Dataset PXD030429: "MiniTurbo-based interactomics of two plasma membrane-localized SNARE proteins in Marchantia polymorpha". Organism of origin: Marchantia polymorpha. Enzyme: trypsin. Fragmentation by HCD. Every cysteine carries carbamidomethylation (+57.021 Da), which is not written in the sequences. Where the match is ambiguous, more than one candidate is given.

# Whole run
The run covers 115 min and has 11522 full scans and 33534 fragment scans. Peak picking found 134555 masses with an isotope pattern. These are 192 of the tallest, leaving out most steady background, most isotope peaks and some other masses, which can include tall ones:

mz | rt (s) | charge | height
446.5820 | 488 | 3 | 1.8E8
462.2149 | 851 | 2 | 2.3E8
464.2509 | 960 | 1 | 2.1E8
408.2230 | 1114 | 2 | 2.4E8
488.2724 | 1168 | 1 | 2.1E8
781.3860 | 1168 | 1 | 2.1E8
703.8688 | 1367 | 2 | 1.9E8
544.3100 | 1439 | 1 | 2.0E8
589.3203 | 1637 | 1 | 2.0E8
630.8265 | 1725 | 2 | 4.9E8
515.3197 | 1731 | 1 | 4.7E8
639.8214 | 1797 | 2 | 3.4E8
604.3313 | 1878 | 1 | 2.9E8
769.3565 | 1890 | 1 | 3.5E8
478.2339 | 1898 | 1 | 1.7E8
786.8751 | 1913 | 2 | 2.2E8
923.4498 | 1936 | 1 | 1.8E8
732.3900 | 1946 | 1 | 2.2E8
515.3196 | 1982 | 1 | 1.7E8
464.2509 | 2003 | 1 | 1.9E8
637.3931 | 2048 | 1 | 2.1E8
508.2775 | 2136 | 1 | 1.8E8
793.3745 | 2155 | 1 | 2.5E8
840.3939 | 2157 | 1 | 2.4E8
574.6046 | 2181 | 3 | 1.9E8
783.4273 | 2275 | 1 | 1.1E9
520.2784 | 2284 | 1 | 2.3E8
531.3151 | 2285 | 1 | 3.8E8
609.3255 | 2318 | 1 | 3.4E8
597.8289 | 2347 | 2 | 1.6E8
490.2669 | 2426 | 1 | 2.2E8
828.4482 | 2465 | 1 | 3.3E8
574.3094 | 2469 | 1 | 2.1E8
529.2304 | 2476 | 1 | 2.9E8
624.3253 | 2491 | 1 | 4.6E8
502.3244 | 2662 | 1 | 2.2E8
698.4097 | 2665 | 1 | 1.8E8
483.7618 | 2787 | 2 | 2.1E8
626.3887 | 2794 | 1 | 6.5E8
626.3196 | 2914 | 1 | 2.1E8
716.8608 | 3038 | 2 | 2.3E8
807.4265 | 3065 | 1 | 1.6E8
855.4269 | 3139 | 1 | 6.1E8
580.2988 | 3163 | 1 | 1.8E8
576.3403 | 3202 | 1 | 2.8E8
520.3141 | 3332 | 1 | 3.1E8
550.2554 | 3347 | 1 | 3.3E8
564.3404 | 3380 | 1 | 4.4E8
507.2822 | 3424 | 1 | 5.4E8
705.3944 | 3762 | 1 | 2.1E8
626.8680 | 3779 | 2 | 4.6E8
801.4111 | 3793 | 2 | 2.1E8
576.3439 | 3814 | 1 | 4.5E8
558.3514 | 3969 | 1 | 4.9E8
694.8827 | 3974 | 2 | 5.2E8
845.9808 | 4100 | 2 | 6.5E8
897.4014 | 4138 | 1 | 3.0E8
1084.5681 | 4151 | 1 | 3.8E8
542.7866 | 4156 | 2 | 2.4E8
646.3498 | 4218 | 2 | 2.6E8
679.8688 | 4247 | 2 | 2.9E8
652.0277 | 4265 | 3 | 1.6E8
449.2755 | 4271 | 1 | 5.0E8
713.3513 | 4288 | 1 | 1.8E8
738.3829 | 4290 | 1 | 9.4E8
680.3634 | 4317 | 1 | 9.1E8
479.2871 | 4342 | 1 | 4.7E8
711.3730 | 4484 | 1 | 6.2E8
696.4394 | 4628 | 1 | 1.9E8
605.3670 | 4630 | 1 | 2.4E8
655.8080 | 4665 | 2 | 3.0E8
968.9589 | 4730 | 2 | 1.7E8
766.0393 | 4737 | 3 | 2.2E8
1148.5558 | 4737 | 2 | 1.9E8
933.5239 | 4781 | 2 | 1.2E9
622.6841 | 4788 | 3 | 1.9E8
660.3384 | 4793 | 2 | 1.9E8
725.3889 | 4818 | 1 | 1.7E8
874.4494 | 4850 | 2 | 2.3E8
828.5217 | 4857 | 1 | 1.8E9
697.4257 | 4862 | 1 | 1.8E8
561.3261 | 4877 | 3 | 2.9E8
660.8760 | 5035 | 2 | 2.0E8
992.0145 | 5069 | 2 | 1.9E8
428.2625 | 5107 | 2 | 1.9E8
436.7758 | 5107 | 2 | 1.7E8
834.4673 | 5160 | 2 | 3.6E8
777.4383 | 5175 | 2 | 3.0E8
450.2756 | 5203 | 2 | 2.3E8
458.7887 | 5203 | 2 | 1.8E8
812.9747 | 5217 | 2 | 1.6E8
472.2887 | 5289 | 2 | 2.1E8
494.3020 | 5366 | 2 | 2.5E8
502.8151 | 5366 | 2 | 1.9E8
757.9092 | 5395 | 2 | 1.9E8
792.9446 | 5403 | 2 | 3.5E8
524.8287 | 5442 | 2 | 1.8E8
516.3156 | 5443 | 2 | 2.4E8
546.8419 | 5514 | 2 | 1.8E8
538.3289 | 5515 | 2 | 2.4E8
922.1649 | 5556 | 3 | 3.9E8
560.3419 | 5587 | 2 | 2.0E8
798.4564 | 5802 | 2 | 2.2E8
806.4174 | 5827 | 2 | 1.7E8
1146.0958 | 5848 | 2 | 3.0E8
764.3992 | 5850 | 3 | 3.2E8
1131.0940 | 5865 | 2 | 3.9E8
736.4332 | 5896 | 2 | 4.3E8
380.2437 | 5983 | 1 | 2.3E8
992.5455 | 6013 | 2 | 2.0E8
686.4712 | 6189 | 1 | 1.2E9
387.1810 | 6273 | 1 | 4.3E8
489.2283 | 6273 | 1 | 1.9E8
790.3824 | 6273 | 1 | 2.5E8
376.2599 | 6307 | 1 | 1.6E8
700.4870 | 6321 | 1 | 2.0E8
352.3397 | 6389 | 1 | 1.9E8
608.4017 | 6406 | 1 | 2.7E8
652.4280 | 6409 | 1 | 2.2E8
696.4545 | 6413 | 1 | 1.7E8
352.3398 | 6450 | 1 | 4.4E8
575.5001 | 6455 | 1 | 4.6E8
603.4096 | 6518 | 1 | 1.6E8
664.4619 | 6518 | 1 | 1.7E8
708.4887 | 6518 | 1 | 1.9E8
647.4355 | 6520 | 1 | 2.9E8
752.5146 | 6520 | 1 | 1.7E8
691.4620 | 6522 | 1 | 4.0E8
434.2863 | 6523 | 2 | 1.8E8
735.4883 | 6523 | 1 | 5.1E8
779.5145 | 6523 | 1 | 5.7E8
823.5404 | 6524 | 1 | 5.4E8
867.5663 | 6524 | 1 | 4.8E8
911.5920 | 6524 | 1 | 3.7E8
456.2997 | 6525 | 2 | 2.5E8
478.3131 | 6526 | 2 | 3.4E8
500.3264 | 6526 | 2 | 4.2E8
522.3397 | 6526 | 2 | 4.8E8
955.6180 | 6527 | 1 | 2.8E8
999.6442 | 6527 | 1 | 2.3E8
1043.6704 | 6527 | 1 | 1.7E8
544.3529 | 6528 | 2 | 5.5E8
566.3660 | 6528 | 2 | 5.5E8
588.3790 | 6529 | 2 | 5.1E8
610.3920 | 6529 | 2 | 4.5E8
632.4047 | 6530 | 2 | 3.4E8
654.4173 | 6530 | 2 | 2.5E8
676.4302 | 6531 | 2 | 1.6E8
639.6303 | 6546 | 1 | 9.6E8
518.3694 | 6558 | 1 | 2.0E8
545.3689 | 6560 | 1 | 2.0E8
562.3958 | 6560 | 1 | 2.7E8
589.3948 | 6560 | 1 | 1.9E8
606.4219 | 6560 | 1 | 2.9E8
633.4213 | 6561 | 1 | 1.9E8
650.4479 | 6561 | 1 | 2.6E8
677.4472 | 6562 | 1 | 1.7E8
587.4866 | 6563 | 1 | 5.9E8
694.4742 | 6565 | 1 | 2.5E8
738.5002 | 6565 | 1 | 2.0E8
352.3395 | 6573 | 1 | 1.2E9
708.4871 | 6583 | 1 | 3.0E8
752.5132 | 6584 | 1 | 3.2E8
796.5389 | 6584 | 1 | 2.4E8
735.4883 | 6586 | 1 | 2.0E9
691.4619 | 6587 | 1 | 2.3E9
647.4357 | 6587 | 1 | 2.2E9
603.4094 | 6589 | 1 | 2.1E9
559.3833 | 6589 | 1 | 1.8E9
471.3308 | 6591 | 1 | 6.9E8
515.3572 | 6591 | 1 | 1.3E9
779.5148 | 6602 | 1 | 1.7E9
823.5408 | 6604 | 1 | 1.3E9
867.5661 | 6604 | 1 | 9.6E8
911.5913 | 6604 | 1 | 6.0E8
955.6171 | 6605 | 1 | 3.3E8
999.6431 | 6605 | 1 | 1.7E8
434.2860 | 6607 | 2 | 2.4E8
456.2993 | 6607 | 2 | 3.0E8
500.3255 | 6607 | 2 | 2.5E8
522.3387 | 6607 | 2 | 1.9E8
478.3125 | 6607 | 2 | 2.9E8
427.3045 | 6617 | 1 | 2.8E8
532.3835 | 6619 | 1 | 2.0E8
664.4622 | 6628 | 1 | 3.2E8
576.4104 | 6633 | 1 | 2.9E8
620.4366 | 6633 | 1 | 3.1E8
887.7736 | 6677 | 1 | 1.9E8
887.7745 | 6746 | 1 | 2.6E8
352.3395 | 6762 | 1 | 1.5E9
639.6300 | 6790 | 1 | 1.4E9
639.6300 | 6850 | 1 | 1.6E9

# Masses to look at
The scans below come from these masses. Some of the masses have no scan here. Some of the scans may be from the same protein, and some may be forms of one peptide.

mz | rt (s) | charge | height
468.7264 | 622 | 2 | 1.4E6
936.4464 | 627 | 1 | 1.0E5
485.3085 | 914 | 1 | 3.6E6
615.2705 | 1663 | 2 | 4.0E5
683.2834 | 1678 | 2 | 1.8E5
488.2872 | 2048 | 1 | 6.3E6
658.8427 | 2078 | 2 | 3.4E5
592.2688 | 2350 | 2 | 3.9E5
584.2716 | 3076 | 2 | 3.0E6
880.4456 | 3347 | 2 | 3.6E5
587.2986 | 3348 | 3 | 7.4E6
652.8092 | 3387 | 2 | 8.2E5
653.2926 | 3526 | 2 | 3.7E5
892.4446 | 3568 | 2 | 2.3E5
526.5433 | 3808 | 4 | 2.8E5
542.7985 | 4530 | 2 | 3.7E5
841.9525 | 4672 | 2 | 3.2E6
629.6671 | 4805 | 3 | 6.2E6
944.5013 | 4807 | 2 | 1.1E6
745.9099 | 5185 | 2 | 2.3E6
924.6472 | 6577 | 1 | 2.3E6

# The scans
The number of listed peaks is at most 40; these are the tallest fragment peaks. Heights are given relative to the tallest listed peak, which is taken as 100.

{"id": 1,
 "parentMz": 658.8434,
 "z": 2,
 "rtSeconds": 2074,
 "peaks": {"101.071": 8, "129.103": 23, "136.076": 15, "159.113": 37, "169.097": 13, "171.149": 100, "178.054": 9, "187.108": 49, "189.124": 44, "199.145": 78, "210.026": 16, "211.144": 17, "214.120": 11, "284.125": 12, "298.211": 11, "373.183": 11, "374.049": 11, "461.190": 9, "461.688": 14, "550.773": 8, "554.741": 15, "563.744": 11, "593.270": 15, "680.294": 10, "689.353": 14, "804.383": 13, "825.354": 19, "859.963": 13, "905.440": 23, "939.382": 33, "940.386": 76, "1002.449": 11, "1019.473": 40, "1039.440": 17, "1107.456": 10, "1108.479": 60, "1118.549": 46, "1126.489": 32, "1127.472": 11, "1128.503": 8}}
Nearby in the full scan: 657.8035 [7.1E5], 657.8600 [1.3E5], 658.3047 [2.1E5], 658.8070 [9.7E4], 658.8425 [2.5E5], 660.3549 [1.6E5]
First choice: VVVNTDDRTQVA
Match probability: 0.99
Also possible: n/a
From: Sedoheptulose-1,7-bisphosphatase, chloroplastic (AXG93_868s1570, A0A176VK27)
Ions assigned:
101.07 → Imm-Q
171.15 → a2
189.12 → y2
199.15 → b2
298.21 → b3
373.18 → internal-DRT
550.77 → y10-H2O++
689.35 → y6
804.38 → y7
905.44 → y8
1002.45 → y9-NH3
1019.47 → y9
1118.55 → y10

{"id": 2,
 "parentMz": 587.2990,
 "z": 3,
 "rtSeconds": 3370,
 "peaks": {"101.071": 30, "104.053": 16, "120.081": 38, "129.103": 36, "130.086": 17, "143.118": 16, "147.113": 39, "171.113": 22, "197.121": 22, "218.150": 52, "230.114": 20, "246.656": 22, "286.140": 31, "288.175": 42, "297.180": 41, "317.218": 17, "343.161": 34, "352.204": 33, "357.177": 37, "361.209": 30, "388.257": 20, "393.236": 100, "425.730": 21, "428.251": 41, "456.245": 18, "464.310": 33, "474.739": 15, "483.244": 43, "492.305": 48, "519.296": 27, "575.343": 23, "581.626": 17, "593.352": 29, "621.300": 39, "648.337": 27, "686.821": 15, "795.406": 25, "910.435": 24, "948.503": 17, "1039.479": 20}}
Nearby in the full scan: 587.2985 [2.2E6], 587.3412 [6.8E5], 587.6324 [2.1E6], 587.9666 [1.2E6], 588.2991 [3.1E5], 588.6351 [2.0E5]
First choice: RVHVTQEDFEMAVAK
Match probability: 0.99
Also possible: n/a
From: AAA+ ATPase domain-containing protein (AXG93_1923s1250, A0A176VCD4)
Ions assigned:
101.07 → Imm-Q
104.05 → Imm-M
120.08 → b2-NH3++
129.10 → y1-H2O
130.09 → y1-NH3
143.12 → internal-AV-CO
147.11 → y1
171.11 → internal-AV
197.12 → b3++
218.15 → y2
230.11 → internal-TQ
246.66 → b4++
288.18 → b5-H2O++
297.18 → b5++
317.22 → y3
352.20 → b6-H2O++
361.21 → b6++
388.26 → y4
393.24 → b3
425.73 → b7++
464.31 → a4
483.24 → b8++
492.31 → b4
519.30 → y5
575.34 → b5-H2O
581.63 → precursor-NH3+++
593.35 → b5
621.30 → b10++
648.34 → y6
686.82 → b11++
795.41 → y7
910.44 → y8
1039.48 → y9

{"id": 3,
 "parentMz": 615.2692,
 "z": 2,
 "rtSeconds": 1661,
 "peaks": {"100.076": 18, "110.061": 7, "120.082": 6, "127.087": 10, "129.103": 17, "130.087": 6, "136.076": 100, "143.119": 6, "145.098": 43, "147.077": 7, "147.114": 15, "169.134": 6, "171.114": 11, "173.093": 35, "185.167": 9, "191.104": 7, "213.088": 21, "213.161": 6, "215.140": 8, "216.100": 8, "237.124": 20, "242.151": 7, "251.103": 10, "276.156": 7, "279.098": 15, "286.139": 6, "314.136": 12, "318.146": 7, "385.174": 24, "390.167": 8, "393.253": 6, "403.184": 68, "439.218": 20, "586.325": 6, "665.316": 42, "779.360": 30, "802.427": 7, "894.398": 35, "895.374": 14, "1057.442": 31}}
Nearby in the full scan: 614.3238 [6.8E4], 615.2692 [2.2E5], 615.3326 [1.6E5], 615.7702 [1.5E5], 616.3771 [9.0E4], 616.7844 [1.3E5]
First choice: ATYDNPEYEK
Match probability: 0.99
Also possible: n/a
From: Sedoheptulose-1,7-bisphosphatase, chloroplastic (AXG93_868s1570, A0A176VK27)
Ions assigned:
129.10 → y1-H2O
130.09 → y1-NH3
136.08 → Imm-Y
145.10 → a2
147.11 → y1
173.09 → b2
251.10 → internal-YD-CO
276.16 → y2
279.10 → internal-YD
318.15 → b3-H2O
390.17 → internal-PEY
439.22 → y3
665.32 → y5
779.36 → y6
1057.44 → y8

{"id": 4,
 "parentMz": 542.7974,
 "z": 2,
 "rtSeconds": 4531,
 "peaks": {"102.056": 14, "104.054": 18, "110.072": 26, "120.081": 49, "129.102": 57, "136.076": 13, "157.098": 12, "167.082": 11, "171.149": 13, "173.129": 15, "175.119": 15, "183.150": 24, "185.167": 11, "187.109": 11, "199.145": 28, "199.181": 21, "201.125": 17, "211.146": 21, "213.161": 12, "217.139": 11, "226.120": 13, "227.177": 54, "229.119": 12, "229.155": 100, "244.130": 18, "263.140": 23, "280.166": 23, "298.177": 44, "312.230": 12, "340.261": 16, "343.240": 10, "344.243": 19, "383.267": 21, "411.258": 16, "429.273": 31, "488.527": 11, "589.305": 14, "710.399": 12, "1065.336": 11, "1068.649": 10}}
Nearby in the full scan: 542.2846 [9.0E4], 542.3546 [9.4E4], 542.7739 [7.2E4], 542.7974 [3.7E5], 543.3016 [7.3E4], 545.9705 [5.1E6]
First choice: not identified

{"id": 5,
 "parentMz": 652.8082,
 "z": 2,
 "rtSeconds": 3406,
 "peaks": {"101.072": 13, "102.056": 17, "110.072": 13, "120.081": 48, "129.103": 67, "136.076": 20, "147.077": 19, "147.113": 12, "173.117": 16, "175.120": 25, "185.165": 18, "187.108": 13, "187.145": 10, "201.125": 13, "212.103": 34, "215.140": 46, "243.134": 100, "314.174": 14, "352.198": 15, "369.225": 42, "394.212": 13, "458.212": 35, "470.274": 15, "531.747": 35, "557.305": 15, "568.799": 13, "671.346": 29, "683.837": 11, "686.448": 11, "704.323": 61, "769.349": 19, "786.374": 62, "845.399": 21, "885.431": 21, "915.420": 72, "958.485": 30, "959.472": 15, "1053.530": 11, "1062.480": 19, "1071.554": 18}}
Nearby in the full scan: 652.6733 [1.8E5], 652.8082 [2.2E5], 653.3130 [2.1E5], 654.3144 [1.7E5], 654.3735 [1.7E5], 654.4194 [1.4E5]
First choice: IEFPNPSEESR
Match probability: 0.60
Also possible: n/a
From: AAA+ ATPase domain-containing protein (AXG93_1923s1250, A0A176VCD4), if the peptide is right
Ions assigned:
102.06 → Imm-E
120.08 → Imm-F
175.12 → y1
212.10 → internal-PN
215.14 → a2
243.13 → b2
458.21 → y8++
531.75 → y9++
704.32 → y6
915.42 → y8
1062.48 → y9
Probable second peptide in the scan: SKTIDQGDLLVDNSTPPR, 3+, precursor 652.67. Ions: y3 369.23, y4 470.27, y5 557.31, y6 671.35, y7 786.37, b8 845.40, b9 958.49

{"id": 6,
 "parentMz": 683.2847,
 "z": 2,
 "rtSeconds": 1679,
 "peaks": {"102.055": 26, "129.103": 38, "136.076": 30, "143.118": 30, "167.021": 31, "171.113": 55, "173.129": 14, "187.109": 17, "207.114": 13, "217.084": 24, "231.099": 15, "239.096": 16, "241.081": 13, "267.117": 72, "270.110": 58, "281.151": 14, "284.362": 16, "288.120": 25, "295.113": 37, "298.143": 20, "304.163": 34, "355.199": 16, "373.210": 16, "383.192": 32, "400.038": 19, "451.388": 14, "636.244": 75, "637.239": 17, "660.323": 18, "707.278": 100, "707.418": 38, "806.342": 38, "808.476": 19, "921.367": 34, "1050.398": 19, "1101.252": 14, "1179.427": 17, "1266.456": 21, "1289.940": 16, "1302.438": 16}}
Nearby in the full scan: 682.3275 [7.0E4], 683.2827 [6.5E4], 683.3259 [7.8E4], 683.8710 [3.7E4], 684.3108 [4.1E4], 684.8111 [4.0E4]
First choice: VSEEDVAGCDER
Match probability: 0.99
Also possible: n/a
From: S1 motif domain-containing protein (AXG93_3384s1210, A0A176WEU9)
Ions assigned:
102.06 → Imm-E
187.11 → b2
298.14 → b3-H2O
304.16 → y2
636.24 → y5
707.28 → y6
806.34 → y7
921.37 → y8
1050.40 → y9

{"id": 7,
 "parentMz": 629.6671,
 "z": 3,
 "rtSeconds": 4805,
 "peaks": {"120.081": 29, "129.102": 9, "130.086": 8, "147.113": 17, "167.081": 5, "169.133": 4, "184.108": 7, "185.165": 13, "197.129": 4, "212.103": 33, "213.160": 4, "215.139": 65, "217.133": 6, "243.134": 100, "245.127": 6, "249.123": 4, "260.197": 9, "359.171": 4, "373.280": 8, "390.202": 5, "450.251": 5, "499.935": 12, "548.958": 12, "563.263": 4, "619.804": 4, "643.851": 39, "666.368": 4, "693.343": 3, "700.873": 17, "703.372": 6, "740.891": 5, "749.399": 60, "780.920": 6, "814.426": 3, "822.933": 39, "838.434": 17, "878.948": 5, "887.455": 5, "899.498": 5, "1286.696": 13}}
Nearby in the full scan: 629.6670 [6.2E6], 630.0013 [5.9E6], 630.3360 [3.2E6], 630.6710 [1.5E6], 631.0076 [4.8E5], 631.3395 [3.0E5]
First choice: IEFPNPSEESRLDILK
Match probability: 0.99
Also possible: n/a
From: AAA+ ATPase domain-containing protein (AXG93_1923s1250, A0A176VCD4)
Ions assigned:
120.08 → Imm-F
129.10 → y1-H2O
130.09 → y1-NH3
147.11 → y1
184.11 → internal-PN-CO
212.10 → internal-PN
215.14 → a2
217.13 → internal-FP-CO
243.13 → b2
245.13 → internal-FP
260.20 → y2
359.17 → internal-FPN
373.28 → y3
390.20 → b3
499.94 → y13+++
548.96 → y14+++
643.85 → y11++
700.87 → y12++
740.89 → y13-NH3++
749.40 → y13++
814.43 → y14-NH3++
822.93 → y14++
878.95 → y15-NH3++
887.46 → y15++
1286.70 → y11

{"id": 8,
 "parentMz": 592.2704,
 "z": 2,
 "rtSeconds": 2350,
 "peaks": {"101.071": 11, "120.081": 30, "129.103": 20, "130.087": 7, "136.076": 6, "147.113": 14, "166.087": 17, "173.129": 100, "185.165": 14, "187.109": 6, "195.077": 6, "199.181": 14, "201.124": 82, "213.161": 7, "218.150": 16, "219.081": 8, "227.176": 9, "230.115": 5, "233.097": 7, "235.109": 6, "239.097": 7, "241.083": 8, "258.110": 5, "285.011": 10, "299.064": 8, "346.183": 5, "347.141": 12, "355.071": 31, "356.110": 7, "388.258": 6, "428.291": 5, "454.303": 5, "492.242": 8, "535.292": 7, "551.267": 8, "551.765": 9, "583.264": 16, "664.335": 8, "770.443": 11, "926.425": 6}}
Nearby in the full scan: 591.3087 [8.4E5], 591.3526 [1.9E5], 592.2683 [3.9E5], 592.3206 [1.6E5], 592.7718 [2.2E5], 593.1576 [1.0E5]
Relative to scan 2, the neutral mass is about 576.35 Da lighter. The peaks in common include scan 2's y1, y2 and y4.
First choice: QEDFEM(ox)AVAK
Match probability: 0.99
Also possible: n/a
From: AAA+ ATPase domain-containing protein (AXG93_1923s1250, A0A176VCD4)
Ions assigned:
101.07 → a1
120.08 → Imm-F
129.10 → y1-H2O
130.09 → y1-NH3
147.11 → y1
201.12 → y2-NH3
218.15 → y2
219.08 → internal-M(ox)A
230.12 → a2
241.08 → b2-NH3
258.11 → b2
356.11 → b3-NH3
388.26 → y4
535.29 → y5
583.26 → precursor-H2O++
664.34 → y6
926.43 → y8

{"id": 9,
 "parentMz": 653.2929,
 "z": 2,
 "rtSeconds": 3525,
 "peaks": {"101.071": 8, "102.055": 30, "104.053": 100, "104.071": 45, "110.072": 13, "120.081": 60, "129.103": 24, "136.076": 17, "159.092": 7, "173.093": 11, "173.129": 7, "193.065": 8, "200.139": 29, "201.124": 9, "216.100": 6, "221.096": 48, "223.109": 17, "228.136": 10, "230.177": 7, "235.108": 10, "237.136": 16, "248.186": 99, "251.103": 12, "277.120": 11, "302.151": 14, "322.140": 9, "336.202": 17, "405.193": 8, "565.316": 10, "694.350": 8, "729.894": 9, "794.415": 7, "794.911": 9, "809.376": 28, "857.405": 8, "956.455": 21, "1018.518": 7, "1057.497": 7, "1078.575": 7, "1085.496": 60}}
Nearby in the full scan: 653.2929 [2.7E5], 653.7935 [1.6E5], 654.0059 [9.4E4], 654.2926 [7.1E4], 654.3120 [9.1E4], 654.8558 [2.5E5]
First choice: VHVTQEDFEMA
Match probability: 0.99
Also possible: n/a
From: AAA+ ATPase domain-containing protein (AXG93_1923s1250, A0A176VCD4)
Ions assigned:
101.07 → Imm-Q
102.06 → Imm-E
104.05 → Imm-M
110.07 → Imm-H
120.08 → Imm-F
173.13 → internal-VT-CO
201.12 → internal-VT
221.10 → y2
237.14 → b2
277.12 → internal-FE
336.20 → b3
405.19 → b7++
565.32 → b5
694.35 → b6
809.38 → b7
956.46 → b8
1057.50 → a9
1085.50 → b9

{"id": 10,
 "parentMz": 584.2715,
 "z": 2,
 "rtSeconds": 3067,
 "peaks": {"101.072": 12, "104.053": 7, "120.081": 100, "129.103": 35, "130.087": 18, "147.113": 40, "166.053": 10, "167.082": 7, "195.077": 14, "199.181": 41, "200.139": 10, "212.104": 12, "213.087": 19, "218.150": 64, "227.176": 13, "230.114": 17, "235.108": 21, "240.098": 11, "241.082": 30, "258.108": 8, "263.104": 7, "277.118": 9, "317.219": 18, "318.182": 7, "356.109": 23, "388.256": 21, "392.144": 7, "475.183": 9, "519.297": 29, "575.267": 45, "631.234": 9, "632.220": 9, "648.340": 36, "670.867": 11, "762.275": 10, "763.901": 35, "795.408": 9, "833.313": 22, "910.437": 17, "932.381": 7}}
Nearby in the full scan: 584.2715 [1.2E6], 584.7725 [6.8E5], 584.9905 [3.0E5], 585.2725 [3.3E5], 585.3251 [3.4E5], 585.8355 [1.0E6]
Compared with scan 8, this peptide measures about 16.00 Da lighter. The peaks in common include that scan's b2, y1, y2 and y4. Shifted by that mass: that scan's y5 to 519.30, y6 to 648.34, y8 to 910.44.
First choice: QEDFEMAVAK
Match probability: 0.99
Also possible: n/a
From: AAA+ ATPase domain-containing protein (AXG93_1923s1250, A0A176VCD4)
Ions assigned:
101.07 → a1
104.05 → Imm-M
120.08 → Imm-F
129.10 → y1-H2O
130.09 → y1-NH3
147.11 → y1
200.14 → y2-H2O
218.15 → y2
230.11 → a2
235.11 → internal-DF-CO
240.10 → b2-H2O
241.08 → b2-NH3
258.11 → b2
263.10 → internal-DF
277.12 → internal-FE
317.22 → y3
356.11 → b3-NH3
388.26 → y4
392.14 → internal-EDF
519.30 → y5
575.27 → precursor-H2O++
631.23 → b5-H2O
632.22 → b5-NH3
648.34 → y6
762.28 → b6-H2O
795.41 → y7
833.31 → b7-H2O
910.44 → y8
932.38 → b8-H2O

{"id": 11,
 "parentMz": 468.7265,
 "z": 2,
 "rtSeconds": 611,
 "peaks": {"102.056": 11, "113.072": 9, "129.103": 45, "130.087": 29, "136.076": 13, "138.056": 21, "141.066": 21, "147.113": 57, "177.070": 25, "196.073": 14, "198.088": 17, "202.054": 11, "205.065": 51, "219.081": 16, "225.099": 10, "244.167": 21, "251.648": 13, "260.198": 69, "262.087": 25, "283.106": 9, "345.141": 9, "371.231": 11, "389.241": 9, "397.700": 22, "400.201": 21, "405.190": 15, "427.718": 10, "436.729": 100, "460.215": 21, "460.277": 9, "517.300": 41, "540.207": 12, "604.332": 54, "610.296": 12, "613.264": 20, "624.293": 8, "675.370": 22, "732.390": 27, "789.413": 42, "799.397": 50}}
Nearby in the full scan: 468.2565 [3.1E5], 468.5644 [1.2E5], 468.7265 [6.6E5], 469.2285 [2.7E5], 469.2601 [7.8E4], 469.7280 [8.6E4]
First choice: M(ox)GGASGAELK
Match probability: 0.99
Also possible: n/a
From: AAA+ ATPase domain-containing protein (AXG93_1923s1250, A0A176VCD4)
Ions assigned:
102.06 → Imm-E
129.10 → y1-H2O
130.09 → y1-NH3
141.07 → b2-CH4SO
147.11 → y1
177.07 → a2
198.09 → b3-CH4SO
205.07 → b2
260.20 → y2
262.09 → b3
345.14 → internal-SGAE
371.23 → y3-H2O
389.24 → y3
436.73 → precursor-CH4SO++
460.22 → precursor-NH3++
460.28 → y4
517.30 → y5
604.33 → y6
613.26 → b8-CH4SO
675.37 → y7
732.39 → y8
789.41 → y9

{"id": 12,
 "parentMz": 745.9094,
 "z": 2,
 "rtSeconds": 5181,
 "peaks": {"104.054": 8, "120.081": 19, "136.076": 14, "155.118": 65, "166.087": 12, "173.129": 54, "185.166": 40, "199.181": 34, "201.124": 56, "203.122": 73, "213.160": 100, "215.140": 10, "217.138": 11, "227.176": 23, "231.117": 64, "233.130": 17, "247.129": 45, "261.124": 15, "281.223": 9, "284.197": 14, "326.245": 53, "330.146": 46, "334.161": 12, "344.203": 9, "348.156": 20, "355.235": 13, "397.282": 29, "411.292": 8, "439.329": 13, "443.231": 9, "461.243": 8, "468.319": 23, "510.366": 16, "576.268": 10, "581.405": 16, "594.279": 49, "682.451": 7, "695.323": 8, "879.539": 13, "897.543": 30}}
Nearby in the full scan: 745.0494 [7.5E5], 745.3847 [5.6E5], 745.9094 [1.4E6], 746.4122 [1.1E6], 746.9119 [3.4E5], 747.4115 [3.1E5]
First choice: no confident match

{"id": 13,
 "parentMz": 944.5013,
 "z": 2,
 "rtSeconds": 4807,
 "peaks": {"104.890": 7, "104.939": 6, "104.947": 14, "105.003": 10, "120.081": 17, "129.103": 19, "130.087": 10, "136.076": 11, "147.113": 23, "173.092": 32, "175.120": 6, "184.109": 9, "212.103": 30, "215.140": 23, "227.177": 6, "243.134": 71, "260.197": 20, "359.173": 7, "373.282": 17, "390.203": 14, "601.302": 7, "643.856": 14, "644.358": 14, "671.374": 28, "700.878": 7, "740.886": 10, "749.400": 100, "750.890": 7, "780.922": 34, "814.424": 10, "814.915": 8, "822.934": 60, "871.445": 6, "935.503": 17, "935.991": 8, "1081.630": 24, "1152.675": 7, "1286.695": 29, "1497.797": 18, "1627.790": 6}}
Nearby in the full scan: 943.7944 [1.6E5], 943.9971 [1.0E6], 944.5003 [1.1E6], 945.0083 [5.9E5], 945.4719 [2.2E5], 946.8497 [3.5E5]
First choice: IEFPNPSEESRLDILK isolated at M+1
Match probability: 0.90
Also possible: n/a
From: AAA+ ATPase domain-containing protein (AXG93_1923s1250, A0A176VCD4)
Ions assigned:
120.08 → Imm-F
129.10 → y1-H2O
130.09 → y1-NH3
147.11 → y1
184.11 → internal-PN-CO
212.10 → internal-PN
215.14 → a2
227.18 → internal-IL
243.13 → b2
260.20 → y2
359.17 → internal-FPN
373.28 → y3
390.20 → b3
601.30 → b5
643.86 → y11++
644.36 → y11++ isotope
700.88 → y12++
740.89 → y13-NH3++
749.40 → y13++
814.42 → y14-NH3++
822.93 → y14++
1286.70 → y11
1497.80 → y13
1627.79 → b14

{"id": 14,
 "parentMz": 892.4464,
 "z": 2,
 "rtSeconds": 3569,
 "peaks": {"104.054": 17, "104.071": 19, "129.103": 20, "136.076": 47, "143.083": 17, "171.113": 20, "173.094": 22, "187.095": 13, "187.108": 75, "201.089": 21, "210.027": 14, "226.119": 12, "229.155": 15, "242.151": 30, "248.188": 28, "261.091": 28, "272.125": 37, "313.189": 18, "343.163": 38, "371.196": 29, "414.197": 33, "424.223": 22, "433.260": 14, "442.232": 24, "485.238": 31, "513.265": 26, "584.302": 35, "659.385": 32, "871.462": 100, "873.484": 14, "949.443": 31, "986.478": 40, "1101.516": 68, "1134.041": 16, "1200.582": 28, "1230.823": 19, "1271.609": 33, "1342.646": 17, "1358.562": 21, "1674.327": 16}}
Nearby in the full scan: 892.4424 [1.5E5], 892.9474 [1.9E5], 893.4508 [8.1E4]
First choice: VAAEAAAVDDPDLSANVR
Match probability: 0.99
Also possible: n/a
From: non-specific serine/threonine protein kinase (AXG93_960s1320, A0A176VI23)
Ions assigned:
143.08 → internal-AA
171.11 → b2
173.09 → internal-AE-CO
201.09 → internal-AE
242.15 → b3
272.13 → internal-AAE
313.19 → internal-AAAV
343.16 → internal-AAEA
371.20 → b4
424.22 → b5-H2O
442.23 → b5
485.24 → y9-NH3++
513.27 → b6
584.30 → b7
659.39 → y6
871.46 → y8
986.48 → y9
1101.52 → y10
1200.58 → y11
1271.61 → y12
1342.65 → y13

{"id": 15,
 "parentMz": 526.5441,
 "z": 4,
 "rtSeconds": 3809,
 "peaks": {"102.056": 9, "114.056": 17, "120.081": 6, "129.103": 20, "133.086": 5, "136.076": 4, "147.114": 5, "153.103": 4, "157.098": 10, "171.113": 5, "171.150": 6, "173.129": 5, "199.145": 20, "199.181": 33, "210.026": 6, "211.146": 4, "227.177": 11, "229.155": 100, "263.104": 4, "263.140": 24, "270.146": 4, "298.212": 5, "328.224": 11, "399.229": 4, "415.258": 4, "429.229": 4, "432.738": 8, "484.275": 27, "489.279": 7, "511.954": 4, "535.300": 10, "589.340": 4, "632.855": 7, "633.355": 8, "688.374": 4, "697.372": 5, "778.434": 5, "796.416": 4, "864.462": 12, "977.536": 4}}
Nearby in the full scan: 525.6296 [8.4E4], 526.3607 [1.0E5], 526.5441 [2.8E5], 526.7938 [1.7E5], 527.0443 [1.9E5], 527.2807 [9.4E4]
First choice: IIGVEPTESSILSGGKPGPHK
Match probability: 0.90
Also possible: n/a
From: Cysteine synthase (AXG93_4510s1100, A0A176WGR1)
Ions assigned:
102.06 → Imm-E
129.10 → y1-H2O
147.11 → y1
199.18 → a2
227.18 → b2
432.74 → y9++
489.28 → y10++
535.30 → y5
589.34 → y12++
632.86 → y13++
633.36 → y13++ isotope
688.37 → y14-H2O++
697.37 → y14++
796.42 → y16++
864.46 → y9
977.54 → y10

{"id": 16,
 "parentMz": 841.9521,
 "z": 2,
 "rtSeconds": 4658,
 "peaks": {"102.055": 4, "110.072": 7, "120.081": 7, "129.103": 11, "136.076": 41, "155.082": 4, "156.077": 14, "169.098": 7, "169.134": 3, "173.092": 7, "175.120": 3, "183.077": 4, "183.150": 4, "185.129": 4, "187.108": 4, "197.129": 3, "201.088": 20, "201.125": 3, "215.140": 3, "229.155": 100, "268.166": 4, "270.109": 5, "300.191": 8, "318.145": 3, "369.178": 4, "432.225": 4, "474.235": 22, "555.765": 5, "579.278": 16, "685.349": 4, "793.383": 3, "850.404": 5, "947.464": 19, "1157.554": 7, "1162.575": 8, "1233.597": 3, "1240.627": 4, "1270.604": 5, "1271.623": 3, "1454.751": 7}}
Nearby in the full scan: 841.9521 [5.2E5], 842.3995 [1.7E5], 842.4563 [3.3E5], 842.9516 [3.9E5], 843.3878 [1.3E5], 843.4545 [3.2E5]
First choice: KADEQLTAGNEILAPI
Match probability: 0.80
Also possible: n/a
From: Ribosomal protein L13a (AXG93_1193s1060, A0A176WL93), if the peptide is right
Ions assigned:
102.06 → Imm-E
229.16 → y2
300.19 → y3
579.28 → b11++
685.35 → b6
1157.55 → b11
1270.60 → b12
1454.75 → b14

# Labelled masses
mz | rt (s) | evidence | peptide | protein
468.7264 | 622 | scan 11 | M(ox)GGASGAELK | AAA+ ATPase domain-containing protein (A0A176VCD4)
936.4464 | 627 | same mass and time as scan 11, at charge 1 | M(ox)GGASGAELK | AAA+ ATPase domain-containing protein (A0A176VCD4)
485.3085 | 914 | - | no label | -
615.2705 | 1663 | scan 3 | ATYDNPEYEK | Sedoheptulose-1,7-bisphosphatase, chloroplastic (A0A176VK27)
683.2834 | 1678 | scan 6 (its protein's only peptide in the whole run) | VSEEDVAGCDER | S1 motif domain-containing protein (A0A176WEU9) (rests on one peptide)
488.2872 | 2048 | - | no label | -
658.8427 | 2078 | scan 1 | VVVNTDDRTQVA | Sedoheptulose-1,7-bisphosphatase, chloroplastic (A0A176VK27)
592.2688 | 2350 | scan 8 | QEDFEM(ox)AVAK | AAA+ ATPase domain-containing protein (A0A176VCD4)
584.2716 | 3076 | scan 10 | QEDFEMAVAK | AAA+ ATPase domain-containing protein (A0A176VCD4)
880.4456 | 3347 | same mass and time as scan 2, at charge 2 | RVHVTQEDFEMAVAK | AAA+ ATPase domain-containing protein (A0A176VCD4)
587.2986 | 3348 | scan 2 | RVHVTQEDFEMAVAK | AAA+ ATPase domain-containing protein (A0A176VCD4)
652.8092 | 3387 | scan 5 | IEFPNPSEESR (uncertain) | AAA+ ATPase domain-containing protein (A0A176VCD4), if the peptide is right
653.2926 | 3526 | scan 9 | VHVTQEDFEMA | AAA+ ATPase domain-containing protein (A0A176VCD4)
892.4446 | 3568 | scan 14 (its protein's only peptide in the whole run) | VAAEAAAVDDPDLSANVR | non-specific serine/threonine protein kinase (A0A176VI23) (rests on one peptide)
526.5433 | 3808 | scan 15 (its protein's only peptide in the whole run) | IIGVEPTESSILSGGKPGPHK | Cysteine synthase (A0A176WGR1) (rests on one peptide)
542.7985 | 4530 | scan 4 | no label | -
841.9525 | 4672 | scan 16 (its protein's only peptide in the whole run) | KADEQLTAGNEILAPI (uncertain) | Ribosomal protein L13a (A0A176WL93), if the peptide is right (rests on one peptide)
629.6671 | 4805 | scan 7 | IEFPNPSEESRLDILK | AAA+ ATPase domain-containing protein (A0A176VCD4)
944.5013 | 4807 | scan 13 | IEFPNPSEESRLDILK isolated at M+1 | AAA+ ATPase domain-containing protein (A0A176VCD4)
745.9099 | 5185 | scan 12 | no label | -
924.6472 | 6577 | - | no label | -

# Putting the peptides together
- Scans 1 and 3: 2 peptides of Sedoheptulose-1,7-bisphosphatase, chloroplastic (AXG93_868s1570, A0A176VK27). These scans cover residues 272-281 and 357-368 of its 396 residues.
- Scans 2, 7, 8, 9, 10, 11 and 13: 5 peptides of AAA+ ATPase domain-containing protein (AXG93_1923s1250, A0A176VCD4). These scans cover residues 448-463, 484-493 and 508-522 of its 539 residues. Scan 5 may belong here too.